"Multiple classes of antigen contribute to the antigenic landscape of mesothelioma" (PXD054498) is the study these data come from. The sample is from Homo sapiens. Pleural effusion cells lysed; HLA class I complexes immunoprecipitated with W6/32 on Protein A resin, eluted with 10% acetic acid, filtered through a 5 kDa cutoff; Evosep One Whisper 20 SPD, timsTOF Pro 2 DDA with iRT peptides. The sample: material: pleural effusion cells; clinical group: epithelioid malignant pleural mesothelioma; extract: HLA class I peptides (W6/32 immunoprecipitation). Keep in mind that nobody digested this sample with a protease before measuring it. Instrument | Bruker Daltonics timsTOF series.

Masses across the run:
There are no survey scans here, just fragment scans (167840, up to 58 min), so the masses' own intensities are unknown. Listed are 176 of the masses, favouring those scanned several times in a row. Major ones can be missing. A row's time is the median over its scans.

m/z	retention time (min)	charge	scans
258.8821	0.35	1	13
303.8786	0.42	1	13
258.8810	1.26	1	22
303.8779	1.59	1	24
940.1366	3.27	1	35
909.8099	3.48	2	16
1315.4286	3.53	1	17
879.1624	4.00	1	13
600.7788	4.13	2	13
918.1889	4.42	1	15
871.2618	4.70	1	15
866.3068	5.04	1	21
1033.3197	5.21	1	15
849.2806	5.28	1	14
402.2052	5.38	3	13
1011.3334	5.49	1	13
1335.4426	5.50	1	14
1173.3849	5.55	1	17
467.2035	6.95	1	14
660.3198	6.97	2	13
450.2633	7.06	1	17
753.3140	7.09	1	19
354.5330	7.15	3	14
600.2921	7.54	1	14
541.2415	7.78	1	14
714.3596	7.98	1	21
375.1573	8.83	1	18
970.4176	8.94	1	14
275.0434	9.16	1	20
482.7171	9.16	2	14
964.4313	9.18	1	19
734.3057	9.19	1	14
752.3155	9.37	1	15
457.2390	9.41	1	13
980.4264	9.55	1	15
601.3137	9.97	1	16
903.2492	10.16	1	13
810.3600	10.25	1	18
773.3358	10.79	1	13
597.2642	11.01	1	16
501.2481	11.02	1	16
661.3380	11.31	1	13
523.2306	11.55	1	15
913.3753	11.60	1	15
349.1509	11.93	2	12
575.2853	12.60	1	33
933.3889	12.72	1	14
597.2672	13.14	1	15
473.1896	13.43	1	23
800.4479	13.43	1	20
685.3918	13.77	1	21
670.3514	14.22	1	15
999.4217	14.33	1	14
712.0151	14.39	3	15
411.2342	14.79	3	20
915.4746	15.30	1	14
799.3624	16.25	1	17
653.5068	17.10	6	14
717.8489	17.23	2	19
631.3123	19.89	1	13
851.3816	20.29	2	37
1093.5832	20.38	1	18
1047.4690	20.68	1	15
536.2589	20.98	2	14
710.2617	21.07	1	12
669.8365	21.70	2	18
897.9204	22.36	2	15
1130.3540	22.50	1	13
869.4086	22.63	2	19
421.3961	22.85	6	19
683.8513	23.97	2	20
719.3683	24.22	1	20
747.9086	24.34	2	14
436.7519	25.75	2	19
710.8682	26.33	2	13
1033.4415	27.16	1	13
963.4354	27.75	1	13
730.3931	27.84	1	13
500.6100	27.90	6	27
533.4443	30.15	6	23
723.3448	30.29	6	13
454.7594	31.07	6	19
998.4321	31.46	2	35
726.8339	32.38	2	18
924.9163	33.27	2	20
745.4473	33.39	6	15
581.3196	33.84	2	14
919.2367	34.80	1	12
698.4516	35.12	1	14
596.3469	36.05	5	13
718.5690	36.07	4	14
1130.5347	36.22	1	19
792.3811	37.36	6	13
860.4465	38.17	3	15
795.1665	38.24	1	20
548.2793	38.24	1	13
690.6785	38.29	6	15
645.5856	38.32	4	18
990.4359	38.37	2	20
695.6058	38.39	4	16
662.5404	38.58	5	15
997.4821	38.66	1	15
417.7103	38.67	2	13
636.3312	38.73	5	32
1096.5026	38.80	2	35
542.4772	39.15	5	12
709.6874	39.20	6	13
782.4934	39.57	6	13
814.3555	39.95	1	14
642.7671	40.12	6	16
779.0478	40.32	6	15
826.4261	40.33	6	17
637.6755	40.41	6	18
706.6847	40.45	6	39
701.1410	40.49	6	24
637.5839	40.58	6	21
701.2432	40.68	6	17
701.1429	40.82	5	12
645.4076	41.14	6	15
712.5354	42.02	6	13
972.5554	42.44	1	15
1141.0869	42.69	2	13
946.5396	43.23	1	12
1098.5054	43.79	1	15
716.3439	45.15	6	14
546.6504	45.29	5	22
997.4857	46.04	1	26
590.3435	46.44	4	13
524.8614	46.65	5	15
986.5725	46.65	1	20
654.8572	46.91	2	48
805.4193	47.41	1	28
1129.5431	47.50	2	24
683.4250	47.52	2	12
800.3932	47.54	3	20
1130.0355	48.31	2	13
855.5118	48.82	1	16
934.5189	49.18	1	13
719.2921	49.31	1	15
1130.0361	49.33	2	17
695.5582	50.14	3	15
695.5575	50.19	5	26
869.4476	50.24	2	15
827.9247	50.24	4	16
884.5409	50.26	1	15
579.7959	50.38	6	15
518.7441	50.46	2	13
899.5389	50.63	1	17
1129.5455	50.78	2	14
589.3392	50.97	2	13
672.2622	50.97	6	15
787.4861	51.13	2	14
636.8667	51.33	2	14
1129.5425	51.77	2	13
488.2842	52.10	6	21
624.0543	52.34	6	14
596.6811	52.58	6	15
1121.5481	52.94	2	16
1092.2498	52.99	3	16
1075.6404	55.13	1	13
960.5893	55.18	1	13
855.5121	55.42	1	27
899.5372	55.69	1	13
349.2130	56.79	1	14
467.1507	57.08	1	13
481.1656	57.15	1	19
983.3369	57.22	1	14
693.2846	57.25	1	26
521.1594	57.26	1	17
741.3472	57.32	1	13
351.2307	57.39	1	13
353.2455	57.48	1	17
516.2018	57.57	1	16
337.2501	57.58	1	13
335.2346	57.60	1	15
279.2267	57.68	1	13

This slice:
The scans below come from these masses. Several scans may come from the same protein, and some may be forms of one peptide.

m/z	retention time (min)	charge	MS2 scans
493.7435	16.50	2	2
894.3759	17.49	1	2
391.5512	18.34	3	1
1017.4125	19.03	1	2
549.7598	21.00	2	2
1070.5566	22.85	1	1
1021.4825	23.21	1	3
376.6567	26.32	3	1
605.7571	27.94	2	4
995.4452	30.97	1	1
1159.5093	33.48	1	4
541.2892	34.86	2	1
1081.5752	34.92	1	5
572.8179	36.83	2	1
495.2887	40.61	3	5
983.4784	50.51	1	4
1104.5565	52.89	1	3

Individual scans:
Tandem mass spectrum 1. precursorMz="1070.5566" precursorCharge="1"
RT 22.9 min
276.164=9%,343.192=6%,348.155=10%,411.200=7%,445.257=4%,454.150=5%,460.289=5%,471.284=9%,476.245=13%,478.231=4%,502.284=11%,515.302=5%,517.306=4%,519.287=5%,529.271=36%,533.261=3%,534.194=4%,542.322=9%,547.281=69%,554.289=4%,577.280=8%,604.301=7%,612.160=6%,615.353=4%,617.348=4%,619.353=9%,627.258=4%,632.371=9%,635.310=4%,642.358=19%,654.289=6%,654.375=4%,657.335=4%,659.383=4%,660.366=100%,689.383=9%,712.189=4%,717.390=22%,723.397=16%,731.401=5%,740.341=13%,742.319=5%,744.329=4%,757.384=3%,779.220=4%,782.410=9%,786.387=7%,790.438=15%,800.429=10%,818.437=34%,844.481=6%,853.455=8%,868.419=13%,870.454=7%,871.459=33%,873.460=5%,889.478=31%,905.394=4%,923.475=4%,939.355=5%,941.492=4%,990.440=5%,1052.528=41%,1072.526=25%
Peptide call: EAFKAIGTAY (confidence 90%)
Identified fragments: [(723.40, "y7"), (870.45, "y8"), (941.49, "y9"), (348.16, "b3"), (476.25, "b4"), (547.28, "b5"), (660.37, "b6"), (717.39, "b7"), (818.44, "b8"), (889.48, "b9"), (577.28, "y6-H2O"), (853.46, "y8-NH3"), (923.48, "y9-H2O"), (529.27, "b5-H2O"), (642.36, "b6-H2O"), (800.43, "b8-H2O"), (871.46, "b9-H2O"), (519.29, "a5"), (632.37, "a6"), (689.38, "a7"), (790.44, "a8"), (1052.53, "prec-H2O"), (276.16, "FK internal"), (343.19, "AIGT internal"), (460.29, "FKAI internal")]

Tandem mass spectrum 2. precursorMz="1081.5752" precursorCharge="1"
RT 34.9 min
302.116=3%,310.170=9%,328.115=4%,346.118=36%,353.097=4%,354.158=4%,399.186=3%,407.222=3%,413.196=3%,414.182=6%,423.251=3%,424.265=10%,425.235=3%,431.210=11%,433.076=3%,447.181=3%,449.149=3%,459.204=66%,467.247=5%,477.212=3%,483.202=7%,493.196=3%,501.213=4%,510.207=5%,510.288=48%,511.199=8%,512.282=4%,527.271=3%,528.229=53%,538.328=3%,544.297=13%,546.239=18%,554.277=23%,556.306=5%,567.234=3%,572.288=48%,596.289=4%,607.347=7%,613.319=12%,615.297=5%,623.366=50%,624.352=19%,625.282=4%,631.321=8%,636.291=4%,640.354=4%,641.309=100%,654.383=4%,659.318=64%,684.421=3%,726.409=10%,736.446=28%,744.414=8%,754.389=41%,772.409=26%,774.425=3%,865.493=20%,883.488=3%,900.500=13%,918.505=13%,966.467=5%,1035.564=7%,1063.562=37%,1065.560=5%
Peptide call: SEELLSLKY (confidence 99%)
Identified fragments: [(310.17, "y2"), (423.25, "y3"), (510.29, "y4"), (623.37, "y5"), (736.45, "y6"), (865.49, "y7"), (346.12, "b3"), (459.20, "b4"), (572.29, "b5"), (659.32, "b6"), (772.41, "b7"), (900.50, "b8"), (554.28, "b5-H2O"), (641.31, "b6-H2O"), (754.39, "b7-H2O"), (883.49, "b8-NH3"), (431.21, "a4"), (544.30, "a5"), (631.32, "a6"), (744.41, "a7"), (1063.56, "prec-H2O")]

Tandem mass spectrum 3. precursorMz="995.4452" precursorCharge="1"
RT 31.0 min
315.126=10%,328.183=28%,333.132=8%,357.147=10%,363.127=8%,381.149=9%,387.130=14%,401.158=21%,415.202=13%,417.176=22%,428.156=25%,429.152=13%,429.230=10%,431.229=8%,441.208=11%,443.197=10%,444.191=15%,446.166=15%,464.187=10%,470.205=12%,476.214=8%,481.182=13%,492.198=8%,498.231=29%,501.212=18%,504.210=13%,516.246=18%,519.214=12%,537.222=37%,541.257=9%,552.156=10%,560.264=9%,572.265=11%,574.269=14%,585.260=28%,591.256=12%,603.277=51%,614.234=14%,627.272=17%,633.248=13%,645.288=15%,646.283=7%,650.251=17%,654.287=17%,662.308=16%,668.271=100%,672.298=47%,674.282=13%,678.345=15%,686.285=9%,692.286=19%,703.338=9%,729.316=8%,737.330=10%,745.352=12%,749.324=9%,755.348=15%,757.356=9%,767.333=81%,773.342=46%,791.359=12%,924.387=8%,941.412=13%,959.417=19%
Peptide call: EVVMGSSTW (confidence 99%)
Identified fragments: [(537.22, "y5"), (668.27, "y6"), (767.33, "y7"), (328.18, "b3"), (516.25, "b5"), (603.28, "b6"), (791.36, "b8"), (519.21, "y5-H2O"), (650.25, "y6-H2O"), (749.32, "y7-H2O"), (441.21, "b4-H2O"), (498.23, "b5-H2O"), (585.26, "b6-H2O"), (672.30, "b7-H2O"), (773.34, "b8-H2O"), (363.13, "MGSS internal")]

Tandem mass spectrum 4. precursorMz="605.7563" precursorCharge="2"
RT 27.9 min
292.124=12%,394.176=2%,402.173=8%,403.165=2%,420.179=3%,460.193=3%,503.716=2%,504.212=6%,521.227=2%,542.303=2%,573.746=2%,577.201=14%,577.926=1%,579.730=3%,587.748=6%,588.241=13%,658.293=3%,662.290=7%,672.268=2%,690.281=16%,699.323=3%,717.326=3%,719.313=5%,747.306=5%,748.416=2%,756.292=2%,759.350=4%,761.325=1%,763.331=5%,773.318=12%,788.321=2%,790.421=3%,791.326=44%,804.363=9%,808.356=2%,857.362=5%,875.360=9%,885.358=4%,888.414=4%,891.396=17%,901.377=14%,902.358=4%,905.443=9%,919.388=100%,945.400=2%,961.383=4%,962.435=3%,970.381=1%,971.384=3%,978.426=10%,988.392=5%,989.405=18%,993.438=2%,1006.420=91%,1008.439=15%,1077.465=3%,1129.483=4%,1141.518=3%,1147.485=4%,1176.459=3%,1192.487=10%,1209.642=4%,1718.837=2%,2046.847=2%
Peptide call: DSCDRLTQSW (confidence 99%)
Identified fragments: [(292.12, "y2"), (420.18, "y3"), (521.23, "y4"), (790.42, "y6"), (905.44, "y7"), (1008.44, "y8"), (577.20, "b5"), (690.28, "b6"), (791.33, "b7"), (919.39, "b8"), (460.19, "b8++"), (1006.42, "b9"), (503.72, "b9++"), (402.17, "y3-H2O"), (403.17, "y3-NH3"), (504.21, "y4-NH3"), (888.41, "y7-NH3"), (1077.47, "y9-H2O"), (672.27, "b6-H2O"), (773.32, "b7-H2O"), (901.38, "b8-H2O"), (902.36, "b8-NH3"), (988.39, "b9-H2O"), (989.41, "b9-NH3"), (662.29, "a6"), (763.33, "a7"), (891.40, "a8"), (978.43, "a9")]

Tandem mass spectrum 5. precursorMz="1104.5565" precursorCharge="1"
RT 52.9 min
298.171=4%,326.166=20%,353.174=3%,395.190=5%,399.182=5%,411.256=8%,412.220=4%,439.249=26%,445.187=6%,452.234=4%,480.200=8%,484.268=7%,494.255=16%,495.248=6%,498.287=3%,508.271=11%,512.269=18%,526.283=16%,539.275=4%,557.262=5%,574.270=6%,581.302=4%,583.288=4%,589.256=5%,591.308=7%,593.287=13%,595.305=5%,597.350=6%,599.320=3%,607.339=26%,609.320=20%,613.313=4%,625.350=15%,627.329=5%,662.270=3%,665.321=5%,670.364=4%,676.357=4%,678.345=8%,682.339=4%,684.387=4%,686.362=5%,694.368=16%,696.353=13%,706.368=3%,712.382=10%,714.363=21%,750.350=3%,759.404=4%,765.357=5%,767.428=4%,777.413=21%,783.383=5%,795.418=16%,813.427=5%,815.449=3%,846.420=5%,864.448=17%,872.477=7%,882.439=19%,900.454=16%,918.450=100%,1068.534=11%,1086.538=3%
Peptide call: SVPDILSTSW (confidence 99%)
Identified fragments: [(480.20, "y4"), (593.29, "y5"), (706.37, "y6"), (918.45, "y8"), (399.18, "b4"), (512.27, "b5"), (625.35, "b6"), (712.38, "b7"), (813.43, "b8"), (900.45, "b9"), (494.26, "b5-H2O"), (607.34, "b6-H2O"), (694.37, "b7-H2O"), (795.42, "b8-H2O"), (882.44, "b9-H2O"), (484.27, "a5"), (597.35, "a6"), (684.39, "a7"), (1086.54, "prec-H2O"), (326.17, "PDI internal"), (439.25, "PDIL internal"), (526.28, "PDILS internal"), (627.33, "PDILST internal")]

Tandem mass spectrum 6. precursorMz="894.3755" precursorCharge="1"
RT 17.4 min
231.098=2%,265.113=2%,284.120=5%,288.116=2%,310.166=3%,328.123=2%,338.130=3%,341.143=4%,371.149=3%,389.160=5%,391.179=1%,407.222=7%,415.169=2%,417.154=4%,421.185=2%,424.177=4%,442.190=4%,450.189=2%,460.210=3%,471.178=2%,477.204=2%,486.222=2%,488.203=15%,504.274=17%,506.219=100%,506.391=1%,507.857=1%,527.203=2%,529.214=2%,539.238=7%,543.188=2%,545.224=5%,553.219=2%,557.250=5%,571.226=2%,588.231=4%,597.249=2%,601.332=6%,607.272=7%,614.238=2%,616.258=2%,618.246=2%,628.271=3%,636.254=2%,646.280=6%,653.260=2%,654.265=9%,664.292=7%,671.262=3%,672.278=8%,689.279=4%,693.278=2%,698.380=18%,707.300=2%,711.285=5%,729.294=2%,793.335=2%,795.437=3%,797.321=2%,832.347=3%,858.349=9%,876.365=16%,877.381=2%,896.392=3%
Peptide call: TEGTPADGF (confidence 99%)
Identified fragments: [(338.13, "y3"), (506.22, "y5"), (607.27, "y6"), (664.29, "y7"), (793.34, "y8"), (231.10, "b2"), (288.12, "b3"), (389.16, "b4"), (486.22, "b5"), (557.25, "b6"), (672.28, "b7"), (729.29, "b8"), (488.20, "y5-H2O"), (646.28, "y7-H2O"), (371.15, "b4-H2O"), (539.24, "b6-H2O"), (654.27, "b7-H2O"), (711.29, "b8-H2O"), (876.37, "prec-H2O"), (877.38, "prec-NH3"), (284.12, "PAD internal"), (341.14, "PADG internal")]

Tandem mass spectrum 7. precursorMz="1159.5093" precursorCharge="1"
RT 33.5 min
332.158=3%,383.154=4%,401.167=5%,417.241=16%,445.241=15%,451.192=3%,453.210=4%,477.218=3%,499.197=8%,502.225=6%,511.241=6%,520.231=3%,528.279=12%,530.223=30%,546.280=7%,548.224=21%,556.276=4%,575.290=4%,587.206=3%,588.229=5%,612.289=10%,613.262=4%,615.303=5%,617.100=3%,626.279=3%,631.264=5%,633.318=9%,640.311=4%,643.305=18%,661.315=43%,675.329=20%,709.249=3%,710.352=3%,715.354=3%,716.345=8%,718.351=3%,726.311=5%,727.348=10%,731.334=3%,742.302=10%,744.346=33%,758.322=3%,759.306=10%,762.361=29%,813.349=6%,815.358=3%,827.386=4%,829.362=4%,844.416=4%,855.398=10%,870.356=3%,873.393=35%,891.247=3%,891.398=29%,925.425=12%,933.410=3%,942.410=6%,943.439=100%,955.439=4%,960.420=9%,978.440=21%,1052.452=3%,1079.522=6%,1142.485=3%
Peptide call: SEPSFITESY (confidence 99%)
Identified fragments: [(499.20, "y4"), (612.29, "y5"), (943.44, "y8"), (401.17, "b4"), (548.22, "b5"), (661.32, "b6"), (762.36, "b7"), (891.40, "b8"), (978.44, "b9"), (925.43, "y8-H2O"), (530.22, "b5-H2O"), (643.31, "b6-H2O"), (744.35, "b7-H2O"), (873.39, "b8-H2O"), (960.42, "b9-H2O"), (520.23, "a5"), (633.32, "a6"), (1142.49, "prec-NH3"), (332.16, "PSF internal"), (445.24, "PSFI internal"), (675.33, "PSFITE internal")]

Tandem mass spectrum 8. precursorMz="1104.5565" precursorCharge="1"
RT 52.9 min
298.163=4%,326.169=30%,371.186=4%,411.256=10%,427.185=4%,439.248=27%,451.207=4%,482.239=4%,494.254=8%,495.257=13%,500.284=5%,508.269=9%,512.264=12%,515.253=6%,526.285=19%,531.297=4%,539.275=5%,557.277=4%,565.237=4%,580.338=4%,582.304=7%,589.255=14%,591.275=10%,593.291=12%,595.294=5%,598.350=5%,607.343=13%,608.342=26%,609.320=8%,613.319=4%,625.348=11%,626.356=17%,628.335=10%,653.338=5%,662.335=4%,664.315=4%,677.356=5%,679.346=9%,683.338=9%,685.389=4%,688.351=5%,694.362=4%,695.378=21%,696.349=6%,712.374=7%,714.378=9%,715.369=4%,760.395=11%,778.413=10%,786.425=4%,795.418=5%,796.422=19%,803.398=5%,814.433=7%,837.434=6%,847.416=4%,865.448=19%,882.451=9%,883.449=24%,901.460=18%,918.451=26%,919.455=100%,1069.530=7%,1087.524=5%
Same precursor as scan 5 and at about the same time. Shared peaks include scan 5's b5, b6, b7, y5 and y8.
Peptide call: SVPDILSTSW (confidence 90%)
Identified fragments: [(593.29, "y5"), (918.45, "y8"), (512.26, "b5"), (625.35, "b6"), (712.37, "b7"), (688.35, "y6-H2O"), (803.40, "y7-H2O"), (494.25, "b5-H2O"), (607.34, "b6-H2O"), (694.36, "b7-H2O"), (795.42, "b8-H2O"), (882.45, "b9-H2O"), (1087.52, "prec-NH3")]

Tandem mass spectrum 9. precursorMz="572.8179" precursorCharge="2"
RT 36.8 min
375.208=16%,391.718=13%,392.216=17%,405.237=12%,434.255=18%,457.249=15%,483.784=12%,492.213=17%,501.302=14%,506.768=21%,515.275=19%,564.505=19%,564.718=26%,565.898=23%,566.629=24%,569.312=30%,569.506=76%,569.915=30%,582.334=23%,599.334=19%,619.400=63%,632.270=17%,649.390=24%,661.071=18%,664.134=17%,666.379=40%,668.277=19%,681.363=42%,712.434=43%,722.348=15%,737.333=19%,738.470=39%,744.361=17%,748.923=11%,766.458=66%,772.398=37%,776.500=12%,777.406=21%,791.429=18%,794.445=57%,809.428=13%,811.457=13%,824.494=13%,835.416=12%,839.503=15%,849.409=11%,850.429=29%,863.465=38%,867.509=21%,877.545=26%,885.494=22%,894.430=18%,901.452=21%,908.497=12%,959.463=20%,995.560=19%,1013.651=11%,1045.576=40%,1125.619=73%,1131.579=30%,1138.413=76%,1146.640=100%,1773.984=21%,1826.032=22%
Peptide call: no reliable match

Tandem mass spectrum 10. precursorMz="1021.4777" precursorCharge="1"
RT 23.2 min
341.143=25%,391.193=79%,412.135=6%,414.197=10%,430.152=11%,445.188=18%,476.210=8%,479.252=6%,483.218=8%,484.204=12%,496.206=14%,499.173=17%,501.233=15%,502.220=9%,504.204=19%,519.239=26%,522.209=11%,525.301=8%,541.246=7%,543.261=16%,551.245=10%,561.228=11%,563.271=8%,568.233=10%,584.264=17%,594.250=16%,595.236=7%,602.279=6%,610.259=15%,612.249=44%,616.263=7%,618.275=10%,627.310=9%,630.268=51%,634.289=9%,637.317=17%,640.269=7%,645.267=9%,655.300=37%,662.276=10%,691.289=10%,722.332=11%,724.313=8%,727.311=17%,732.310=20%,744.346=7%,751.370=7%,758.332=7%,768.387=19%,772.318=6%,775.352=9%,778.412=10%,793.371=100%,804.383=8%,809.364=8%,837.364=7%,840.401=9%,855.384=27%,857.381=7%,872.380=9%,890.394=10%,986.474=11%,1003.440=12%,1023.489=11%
Peptide call: IDAENSPYL (confidence 95%)
Identified fragments: [(479.25, "y4"), (722.33, "y6"), (793.37, "y7"), (543.26, "b5"), (630.27, "b6"), (727.31, "b7"), (890.39, "b8"), (775.35, "y7-H2O"), (612.25, "b6-H2O"), (872.38, "b8-H2O"), (602.28, "a6"), (1003.44, "prec-H2O"), (430.15, "DAEN internal")]
Another precursor seems to contribute: ESIDGQPGAF, 1+, precursor 1020.45. Ions: y4 391.19, b4 445.19, b5 502.22, y8 804.38, b9 855.38

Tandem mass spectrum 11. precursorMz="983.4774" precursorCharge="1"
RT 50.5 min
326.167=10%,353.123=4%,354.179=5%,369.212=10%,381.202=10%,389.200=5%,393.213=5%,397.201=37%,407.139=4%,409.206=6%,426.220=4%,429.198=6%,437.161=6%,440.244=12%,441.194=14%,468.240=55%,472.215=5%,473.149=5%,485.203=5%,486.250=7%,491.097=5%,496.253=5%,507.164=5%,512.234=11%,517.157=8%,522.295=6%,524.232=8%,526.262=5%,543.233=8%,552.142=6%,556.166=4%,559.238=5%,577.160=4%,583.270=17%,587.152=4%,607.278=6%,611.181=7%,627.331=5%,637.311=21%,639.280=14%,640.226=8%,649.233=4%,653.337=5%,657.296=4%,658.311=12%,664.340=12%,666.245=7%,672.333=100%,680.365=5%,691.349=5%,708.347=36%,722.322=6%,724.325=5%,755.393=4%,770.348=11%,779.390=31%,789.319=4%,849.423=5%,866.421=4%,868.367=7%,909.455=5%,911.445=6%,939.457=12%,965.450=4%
Peptide call: DPVPDLAAW (confidence 99%)
Identified fragments: [(672.33, "y6"), (409.21, "b4"), (524.23, "b5"), (637.31, "b6"), (708.35, "b7"), (779.39, "b8"), (680.37, "a7"), (326.17, "PDL internal"), (397.20, "PDLA internal"), (468.24, "PDLAA internal"), (522.30, "PVPDL internal")]

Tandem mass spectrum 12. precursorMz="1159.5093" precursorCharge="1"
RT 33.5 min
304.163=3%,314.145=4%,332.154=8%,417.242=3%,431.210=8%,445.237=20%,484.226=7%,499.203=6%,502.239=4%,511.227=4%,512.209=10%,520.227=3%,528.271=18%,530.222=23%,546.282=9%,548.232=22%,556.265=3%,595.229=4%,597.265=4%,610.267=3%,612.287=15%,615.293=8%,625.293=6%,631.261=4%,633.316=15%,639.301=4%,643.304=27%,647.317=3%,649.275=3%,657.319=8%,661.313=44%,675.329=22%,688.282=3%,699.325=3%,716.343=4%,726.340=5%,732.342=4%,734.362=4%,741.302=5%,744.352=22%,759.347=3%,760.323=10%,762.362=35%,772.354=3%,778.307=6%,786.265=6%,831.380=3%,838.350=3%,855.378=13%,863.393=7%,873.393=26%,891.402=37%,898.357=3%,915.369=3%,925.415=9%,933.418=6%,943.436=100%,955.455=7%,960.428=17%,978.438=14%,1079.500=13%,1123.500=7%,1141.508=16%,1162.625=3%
The same precursor as scan 7 and at about the same time. The peaks in common include scan 7's b5, b6, b7, b8, b9, y4, y5 and y8.
Peptide call: SEPSFITESY (confidence 99%)
Identified fragments: [(499.20, "y4"), (612.29, "y5"), (759.35, "y6"), (943.44, "y8"), (548.23, "b5"), (661.31, "b6"), (762.36, "b7"), (891.40, "b8"), (978.44, "b9"), (925.42, "y8-H2O"), (530.22, "b5-H2O"), (643.30, "b6-H2O"), (744.35, "b7-H2O"), (873.39, "b8-H2O"), (960.43, "b9-H2O"), (633.32, "a6"), (734.36, "a7"), (1141.51, "prec-H2O"), (314.15, "PSF-H2O internal"), (332.15, "PSF internal"), (431.21, "ITES internal"), (445.24, "PSFI internal"), (546.28, "PSFIT internal"), (675.33, "PSFITE internal")]

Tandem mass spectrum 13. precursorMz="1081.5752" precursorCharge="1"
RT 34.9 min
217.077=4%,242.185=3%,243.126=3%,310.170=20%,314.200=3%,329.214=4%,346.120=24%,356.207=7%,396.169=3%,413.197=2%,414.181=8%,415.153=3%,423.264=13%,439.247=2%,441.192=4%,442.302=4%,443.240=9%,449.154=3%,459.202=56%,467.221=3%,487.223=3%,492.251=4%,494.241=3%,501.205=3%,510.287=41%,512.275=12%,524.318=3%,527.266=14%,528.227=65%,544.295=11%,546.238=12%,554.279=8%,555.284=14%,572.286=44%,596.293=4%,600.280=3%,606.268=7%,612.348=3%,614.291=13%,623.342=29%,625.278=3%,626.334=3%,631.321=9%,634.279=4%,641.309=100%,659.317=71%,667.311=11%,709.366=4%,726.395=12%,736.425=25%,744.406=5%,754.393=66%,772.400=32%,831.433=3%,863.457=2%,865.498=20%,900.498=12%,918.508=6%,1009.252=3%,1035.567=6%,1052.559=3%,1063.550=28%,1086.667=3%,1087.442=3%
Same precursor as scan 2 and at about the same time. Recurring here: that scan's b4, b5, b6, b7, b8, y2, y4 and y7.
Peptide call: SEELLSLKY (confidence 99%)
Identified fragments: [(310.17, "y2"), (510.29, "y4"), (865.50, "y7"), (217.08, "b2"), (346.12, "b3"), (459.20, "b4"), (572.29, "b5"), (659.32, "b6"), (772.40, "b7"), (900.50, "b8"), (441.19, "b4-H2O"), (554.28, "b5-H2O"), (641.31, "b6-H2O"), (754.39, "b7-H2O"), (544.30, "a5"), (631.32, "a6"), (744.41, "a7"), (1063.55, "prec-H2O"), (242.19, "LK internal"), (314.20, "LLS internal"), (329.21, "SLK internal"), (442.30, "LSLK internal"), (443.24, "ELLS internal")]

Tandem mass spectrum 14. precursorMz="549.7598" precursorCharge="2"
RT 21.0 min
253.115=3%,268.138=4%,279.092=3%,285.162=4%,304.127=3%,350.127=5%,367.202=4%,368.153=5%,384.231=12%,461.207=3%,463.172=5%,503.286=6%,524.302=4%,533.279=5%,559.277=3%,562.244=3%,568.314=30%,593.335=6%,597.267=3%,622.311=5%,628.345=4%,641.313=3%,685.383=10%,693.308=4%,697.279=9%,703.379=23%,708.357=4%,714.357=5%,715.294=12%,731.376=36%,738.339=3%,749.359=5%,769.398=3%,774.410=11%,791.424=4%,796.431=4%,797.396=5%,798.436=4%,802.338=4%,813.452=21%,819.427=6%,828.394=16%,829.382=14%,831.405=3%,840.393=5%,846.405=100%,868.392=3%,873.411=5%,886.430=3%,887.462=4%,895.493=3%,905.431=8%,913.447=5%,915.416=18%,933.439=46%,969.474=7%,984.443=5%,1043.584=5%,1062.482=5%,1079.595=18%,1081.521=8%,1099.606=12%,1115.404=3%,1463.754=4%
Peptide call: QRVPSYDSF (confidence 99%)
Identified fragments: [(253.12, "y2"), (715.29, "y6"), (285.16, "b2"), (384.23, "b3"), (568.31, "b5"), (731.38, "b6"), (846.41, "b7"), (933.44, "b8"), (350.13, "y3-H2O"), (697.28, "y6-H2O"), (268.14, "b2-NH3"), (367.20, "b3-NH3"), (714.36, "b6-NH3"), (828.39, "b7-H2O"), (829.38, "b7-NH3"), (915.42, "b8-H2O"), (703.38, "a6"), (905.43, "a8"), (279.09, "YD internal"), (463.17, "PSYD internal")]

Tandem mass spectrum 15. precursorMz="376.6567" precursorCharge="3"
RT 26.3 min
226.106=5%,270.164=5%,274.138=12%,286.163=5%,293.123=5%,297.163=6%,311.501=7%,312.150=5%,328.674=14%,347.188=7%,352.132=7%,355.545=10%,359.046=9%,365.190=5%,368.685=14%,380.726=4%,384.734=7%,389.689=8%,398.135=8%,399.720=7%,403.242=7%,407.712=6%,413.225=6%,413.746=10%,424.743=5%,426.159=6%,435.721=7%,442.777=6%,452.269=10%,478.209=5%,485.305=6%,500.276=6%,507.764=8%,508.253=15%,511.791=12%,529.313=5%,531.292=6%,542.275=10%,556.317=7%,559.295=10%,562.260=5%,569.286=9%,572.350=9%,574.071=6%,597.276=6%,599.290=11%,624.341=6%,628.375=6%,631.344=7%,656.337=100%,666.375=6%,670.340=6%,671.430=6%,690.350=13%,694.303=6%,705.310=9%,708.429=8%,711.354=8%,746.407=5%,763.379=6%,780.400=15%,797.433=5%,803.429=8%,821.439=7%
Peptide call: no confident match

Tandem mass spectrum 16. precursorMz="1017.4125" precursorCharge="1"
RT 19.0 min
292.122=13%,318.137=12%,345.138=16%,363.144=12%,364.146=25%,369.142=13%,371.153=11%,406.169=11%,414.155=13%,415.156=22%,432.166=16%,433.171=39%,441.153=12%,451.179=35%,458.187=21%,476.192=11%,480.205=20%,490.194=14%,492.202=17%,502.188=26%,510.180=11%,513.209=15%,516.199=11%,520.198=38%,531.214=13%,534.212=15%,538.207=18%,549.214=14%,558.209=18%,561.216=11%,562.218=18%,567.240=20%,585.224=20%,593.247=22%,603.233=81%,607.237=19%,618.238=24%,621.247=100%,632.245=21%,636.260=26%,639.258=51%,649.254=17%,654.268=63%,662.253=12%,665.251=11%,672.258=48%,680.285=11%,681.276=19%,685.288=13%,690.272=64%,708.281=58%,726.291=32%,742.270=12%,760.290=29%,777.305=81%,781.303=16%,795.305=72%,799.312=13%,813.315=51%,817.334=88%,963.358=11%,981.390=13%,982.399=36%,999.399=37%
Peptide call: EAYSSTSSW (confidence 99%)
Identified fragments: [(292.12, "y2"), (480.21, "y4"), (567.24, "y5"), (654.27, "y6"), (817.33, "y7"), (364.15, "b3"), (451.18, "b4"), (538.21, "b5"), (639.26, "b6"), (726.29, "b7"), (813.32, "b8"), (549.21, "y5-H2O"), (636.26, "y6-H2O"), (799.31, "y7-H2O"), (433.17, "b4-H2O"), (520.20, "b5-H2O"), (621.25, "b6-H2O"), (708.28, "b7-H2O"), (795.31, "b8-H2O"), (999.40, "prec-H2O"), (363.14, "SSTS internal")]

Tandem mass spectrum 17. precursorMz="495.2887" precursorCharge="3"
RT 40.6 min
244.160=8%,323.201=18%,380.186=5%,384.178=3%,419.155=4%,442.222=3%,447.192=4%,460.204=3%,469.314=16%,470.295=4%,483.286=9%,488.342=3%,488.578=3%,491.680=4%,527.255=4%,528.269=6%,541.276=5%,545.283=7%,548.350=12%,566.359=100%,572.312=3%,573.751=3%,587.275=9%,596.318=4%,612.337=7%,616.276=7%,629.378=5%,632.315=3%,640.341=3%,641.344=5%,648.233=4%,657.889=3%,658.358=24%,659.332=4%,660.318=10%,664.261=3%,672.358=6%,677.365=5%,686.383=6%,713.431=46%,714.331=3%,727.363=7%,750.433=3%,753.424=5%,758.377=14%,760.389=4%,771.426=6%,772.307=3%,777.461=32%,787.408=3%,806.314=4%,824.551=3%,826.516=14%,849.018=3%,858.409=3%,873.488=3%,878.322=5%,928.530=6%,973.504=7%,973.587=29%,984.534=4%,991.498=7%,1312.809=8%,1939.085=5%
Peptide call: not identified

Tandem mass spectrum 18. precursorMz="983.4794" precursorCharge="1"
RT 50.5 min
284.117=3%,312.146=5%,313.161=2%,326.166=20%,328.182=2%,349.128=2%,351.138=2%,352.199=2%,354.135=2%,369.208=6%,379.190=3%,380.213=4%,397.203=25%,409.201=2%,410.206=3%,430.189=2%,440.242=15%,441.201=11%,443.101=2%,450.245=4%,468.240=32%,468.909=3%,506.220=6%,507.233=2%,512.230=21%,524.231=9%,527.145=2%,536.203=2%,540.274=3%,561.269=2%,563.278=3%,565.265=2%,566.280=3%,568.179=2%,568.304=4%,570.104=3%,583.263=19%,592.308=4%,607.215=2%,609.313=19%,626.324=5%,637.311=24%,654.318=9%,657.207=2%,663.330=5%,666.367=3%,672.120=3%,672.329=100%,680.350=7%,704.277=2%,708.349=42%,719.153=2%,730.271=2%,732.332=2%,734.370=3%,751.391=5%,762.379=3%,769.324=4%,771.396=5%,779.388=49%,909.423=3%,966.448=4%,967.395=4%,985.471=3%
Same precursor as scan 11 and at about the same time. The peaks in common include scan 11's b4, b5, b6, b7, b8 and y6.
Peptide call: DPVPDLAAW (confidence 99%)
Identified fragments: [(672.33, "y6"), (771.40, "y7"), (409.20, "b4"), (524.23, "b5"), (637.31, "b6"), (708.35, "b7"), (779.39, "b8"), (654.32, "y6-H2O"), (506.22, "b5-H2O"), (609.31, "a6"), (680.35, "a7"), (751.39, "a8"), (966.45, "prec-NH3"), (326.17, "PDL internal"), (397.20, "PDLA internal"), (468.24, "PDLAA internal")]

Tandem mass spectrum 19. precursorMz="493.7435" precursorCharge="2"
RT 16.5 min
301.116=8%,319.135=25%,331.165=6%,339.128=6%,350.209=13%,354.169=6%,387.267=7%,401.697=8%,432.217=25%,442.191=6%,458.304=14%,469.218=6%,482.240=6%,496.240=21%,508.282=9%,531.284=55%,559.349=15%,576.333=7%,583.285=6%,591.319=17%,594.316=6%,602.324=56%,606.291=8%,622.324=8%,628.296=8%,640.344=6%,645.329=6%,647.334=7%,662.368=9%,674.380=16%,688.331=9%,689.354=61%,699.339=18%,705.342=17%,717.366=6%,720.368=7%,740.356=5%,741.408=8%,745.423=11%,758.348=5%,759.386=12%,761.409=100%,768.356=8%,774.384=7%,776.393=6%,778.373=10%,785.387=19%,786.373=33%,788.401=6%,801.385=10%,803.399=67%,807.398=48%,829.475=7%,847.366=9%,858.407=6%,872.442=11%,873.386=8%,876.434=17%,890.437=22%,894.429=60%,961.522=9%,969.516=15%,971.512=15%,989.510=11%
Peptide call: not identified

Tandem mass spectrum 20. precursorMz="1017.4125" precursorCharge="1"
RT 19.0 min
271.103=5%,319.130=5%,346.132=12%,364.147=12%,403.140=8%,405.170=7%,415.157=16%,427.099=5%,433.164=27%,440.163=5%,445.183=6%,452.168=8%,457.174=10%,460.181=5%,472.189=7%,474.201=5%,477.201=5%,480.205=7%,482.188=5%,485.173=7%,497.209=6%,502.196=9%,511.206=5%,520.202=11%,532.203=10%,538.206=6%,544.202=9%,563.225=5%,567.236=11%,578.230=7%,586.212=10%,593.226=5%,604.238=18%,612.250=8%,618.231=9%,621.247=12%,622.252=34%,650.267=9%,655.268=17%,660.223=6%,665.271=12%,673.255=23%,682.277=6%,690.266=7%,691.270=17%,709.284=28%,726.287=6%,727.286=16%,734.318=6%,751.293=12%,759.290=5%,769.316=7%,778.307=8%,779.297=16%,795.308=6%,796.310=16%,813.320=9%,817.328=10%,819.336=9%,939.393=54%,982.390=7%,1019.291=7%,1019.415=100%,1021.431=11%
Same precursor as scan 16 and at about the same time. Shared peaks include that scan's b3, b5, b7, b8, y4, y5 and y7.
Peptide call: EAYSSTSSW (confidence 99%)
Identified fragments: [(480.21, "y4"), (567.24, "y5"), (817.33, "y7"), (364.15, "b3"), (538.21, "b5"), (726.29, "b7"), (813.32, "b8"), (433.16, "b4-H2O"), (520.20, "b5-H2O"), (621.25, "b6-H2O"), (795.31, "b8-H2O")]

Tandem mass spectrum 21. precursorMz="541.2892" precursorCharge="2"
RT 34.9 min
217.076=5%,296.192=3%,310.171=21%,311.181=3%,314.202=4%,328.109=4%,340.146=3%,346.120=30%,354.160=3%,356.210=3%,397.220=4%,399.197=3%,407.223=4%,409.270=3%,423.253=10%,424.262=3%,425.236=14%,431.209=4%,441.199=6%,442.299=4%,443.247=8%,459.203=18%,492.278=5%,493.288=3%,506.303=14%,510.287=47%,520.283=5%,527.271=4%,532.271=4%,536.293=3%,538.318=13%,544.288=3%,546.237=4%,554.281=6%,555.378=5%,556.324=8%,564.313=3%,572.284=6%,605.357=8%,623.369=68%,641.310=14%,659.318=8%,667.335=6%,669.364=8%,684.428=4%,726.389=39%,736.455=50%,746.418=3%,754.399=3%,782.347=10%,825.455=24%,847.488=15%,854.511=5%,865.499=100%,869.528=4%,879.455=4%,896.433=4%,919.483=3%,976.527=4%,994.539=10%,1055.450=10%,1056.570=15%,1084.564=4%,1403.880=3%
The same neutral mass as scan 2, at another charge and at about the same time. Recurring here: that scan's b5, b6, y2, y3, y4, y5, y6 and y7.
Peptide call: SEELLSLKY (confidence 99%)
Identified fragments: [(310.17, "y2"), (423.25, "y3"), (510.29, "y4"), (623.37, "y5"), (736.46, "y6"), (865.50, "y7"), (994.54, "y8"), (217.08, "b2"), (346.12, "b3"), (459.20, "b4"), (572.28, "b5"), (659.32, "b6"), (492.28, "y4-H2O"), (605.36, "y5-H2O"), (847.49, "y7-H2O"), (976.53, "y8-H2O"), (328.11, "b3-H2O"), (441.20, "b4-H2O"), (554.28, "b5-H2O"), (641.31, "b6-H2O"), (754.40, "b7-H2O"), (431.21, "a4"), (544.29, "a5"), (532.27, "prec-H2O++"), (296.19, "LLS-H2O internal"), (314.20, "LLS internal"), (356.21, "ELL internal"), (442.30, "LSLK internal"), (443.25, "ELLS internal"), (424.26, "y3 isotope"), (493.29, "y4-H2O isotope")]
Another precursor seems to contribute: EEVGYAIRF, 2+, precursor 542.27. Ions: y4 506.30, y5 669.36, y6 726.39, y7 825.46

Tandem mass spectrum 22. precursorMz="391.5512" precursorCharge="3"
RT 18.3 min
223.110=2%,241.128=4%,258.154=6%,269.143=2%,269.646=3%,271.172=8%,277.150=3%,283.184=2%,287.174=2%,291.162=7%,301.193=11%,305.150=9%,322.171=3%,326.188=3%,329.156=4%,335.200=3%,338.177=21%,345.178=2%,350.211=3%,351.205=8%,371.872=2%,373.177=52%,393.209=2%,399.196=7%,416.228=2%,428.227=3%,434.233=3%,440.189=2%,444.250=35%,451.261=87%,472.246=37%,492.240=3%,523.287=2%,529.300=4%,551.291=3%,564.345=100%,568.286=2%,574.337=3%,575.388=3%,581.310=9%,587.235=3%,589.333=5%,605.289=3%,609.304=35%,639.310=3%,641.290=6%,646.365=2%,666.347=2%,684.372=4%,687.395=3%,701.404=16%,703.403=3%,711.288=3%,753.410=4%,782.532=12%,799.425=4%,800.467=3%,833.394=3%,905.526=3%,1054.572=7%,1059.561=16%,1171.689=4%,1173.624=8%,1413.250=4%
Peptide call: TRDVHIYRL (confidence 95%)
Identified fragments: [(451.26, "y3"), (564.35, "y4"), (701.40, "y5"), (351.21, "y5++"), (800.47, "y6"), (258.15, "b2"), (373.18, "b3"), (472.25, "b4"), (609.30, "b5"), (271.17, "y2-NH3"), (434.23, "y3-NH3"), (684.37, "y5-NH3"), (1054.57, "y8-NH3"), (241.13, "b2-NH3"), (444.25, "a4"), (581.31, "a5"), (277.15, "IY internal"), (350.21, "VHI internal")]

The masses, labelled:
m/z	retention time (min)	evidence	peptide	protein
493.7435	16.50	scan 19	no label	-
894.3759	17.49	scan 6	TEGTPADGF	MACROH2A1
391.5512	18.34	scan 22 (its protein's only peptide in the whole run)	TRDVHIYRL	SRCAP (rests on one peptide)
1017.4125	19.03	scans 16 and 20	EAYSSTSSW	MUC16
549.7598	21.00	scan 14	QRVPSYDSF	ETS1
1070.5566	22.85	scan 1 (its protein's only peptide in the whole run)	EAFKAIGTAY	DNAJB12 (rests on one peptide)
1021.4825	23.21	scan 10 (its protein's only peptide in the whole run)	IDAENSPYL	ESRRG (rests on one peptide)
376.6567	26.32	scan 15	no label	-
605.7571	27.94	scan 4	DSCDRLTQSW	ETS1
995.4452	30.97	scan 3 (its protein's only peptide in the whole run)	EVVMGSSTW	MID2 (rests on one peptide)
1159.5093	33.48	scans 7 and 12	SEPSFITESY	ETS1
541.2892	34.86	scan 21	SEELLSLKY	ETS1
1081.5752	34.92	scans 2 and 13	SEELLSLKY	ETS1
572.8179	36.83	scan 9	no label	-
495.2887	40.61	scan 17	no label	-
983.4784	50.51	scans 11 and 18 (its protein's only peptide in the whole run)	DPVPDLAAW	NAGLU (rests on one peptide)
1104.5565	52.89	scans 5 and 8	SVPDILSTSW	MUC16

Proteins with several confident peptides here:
- Scans 2, 4, 7, 12, 13, 14 and 21: 4 peptides of Protein C-ets-1 (ETS1, P14921). These scans cover residues 176-185, 193-201, 259-268 and 278-286 of its 441 residues.
- Scans 5, 8, 16 and 20: 2 peptides of Mucin-16 (MUC16, Q8WXI7). These scans cover residues 3421-3429 and 3686-3695 of its 14507 residues.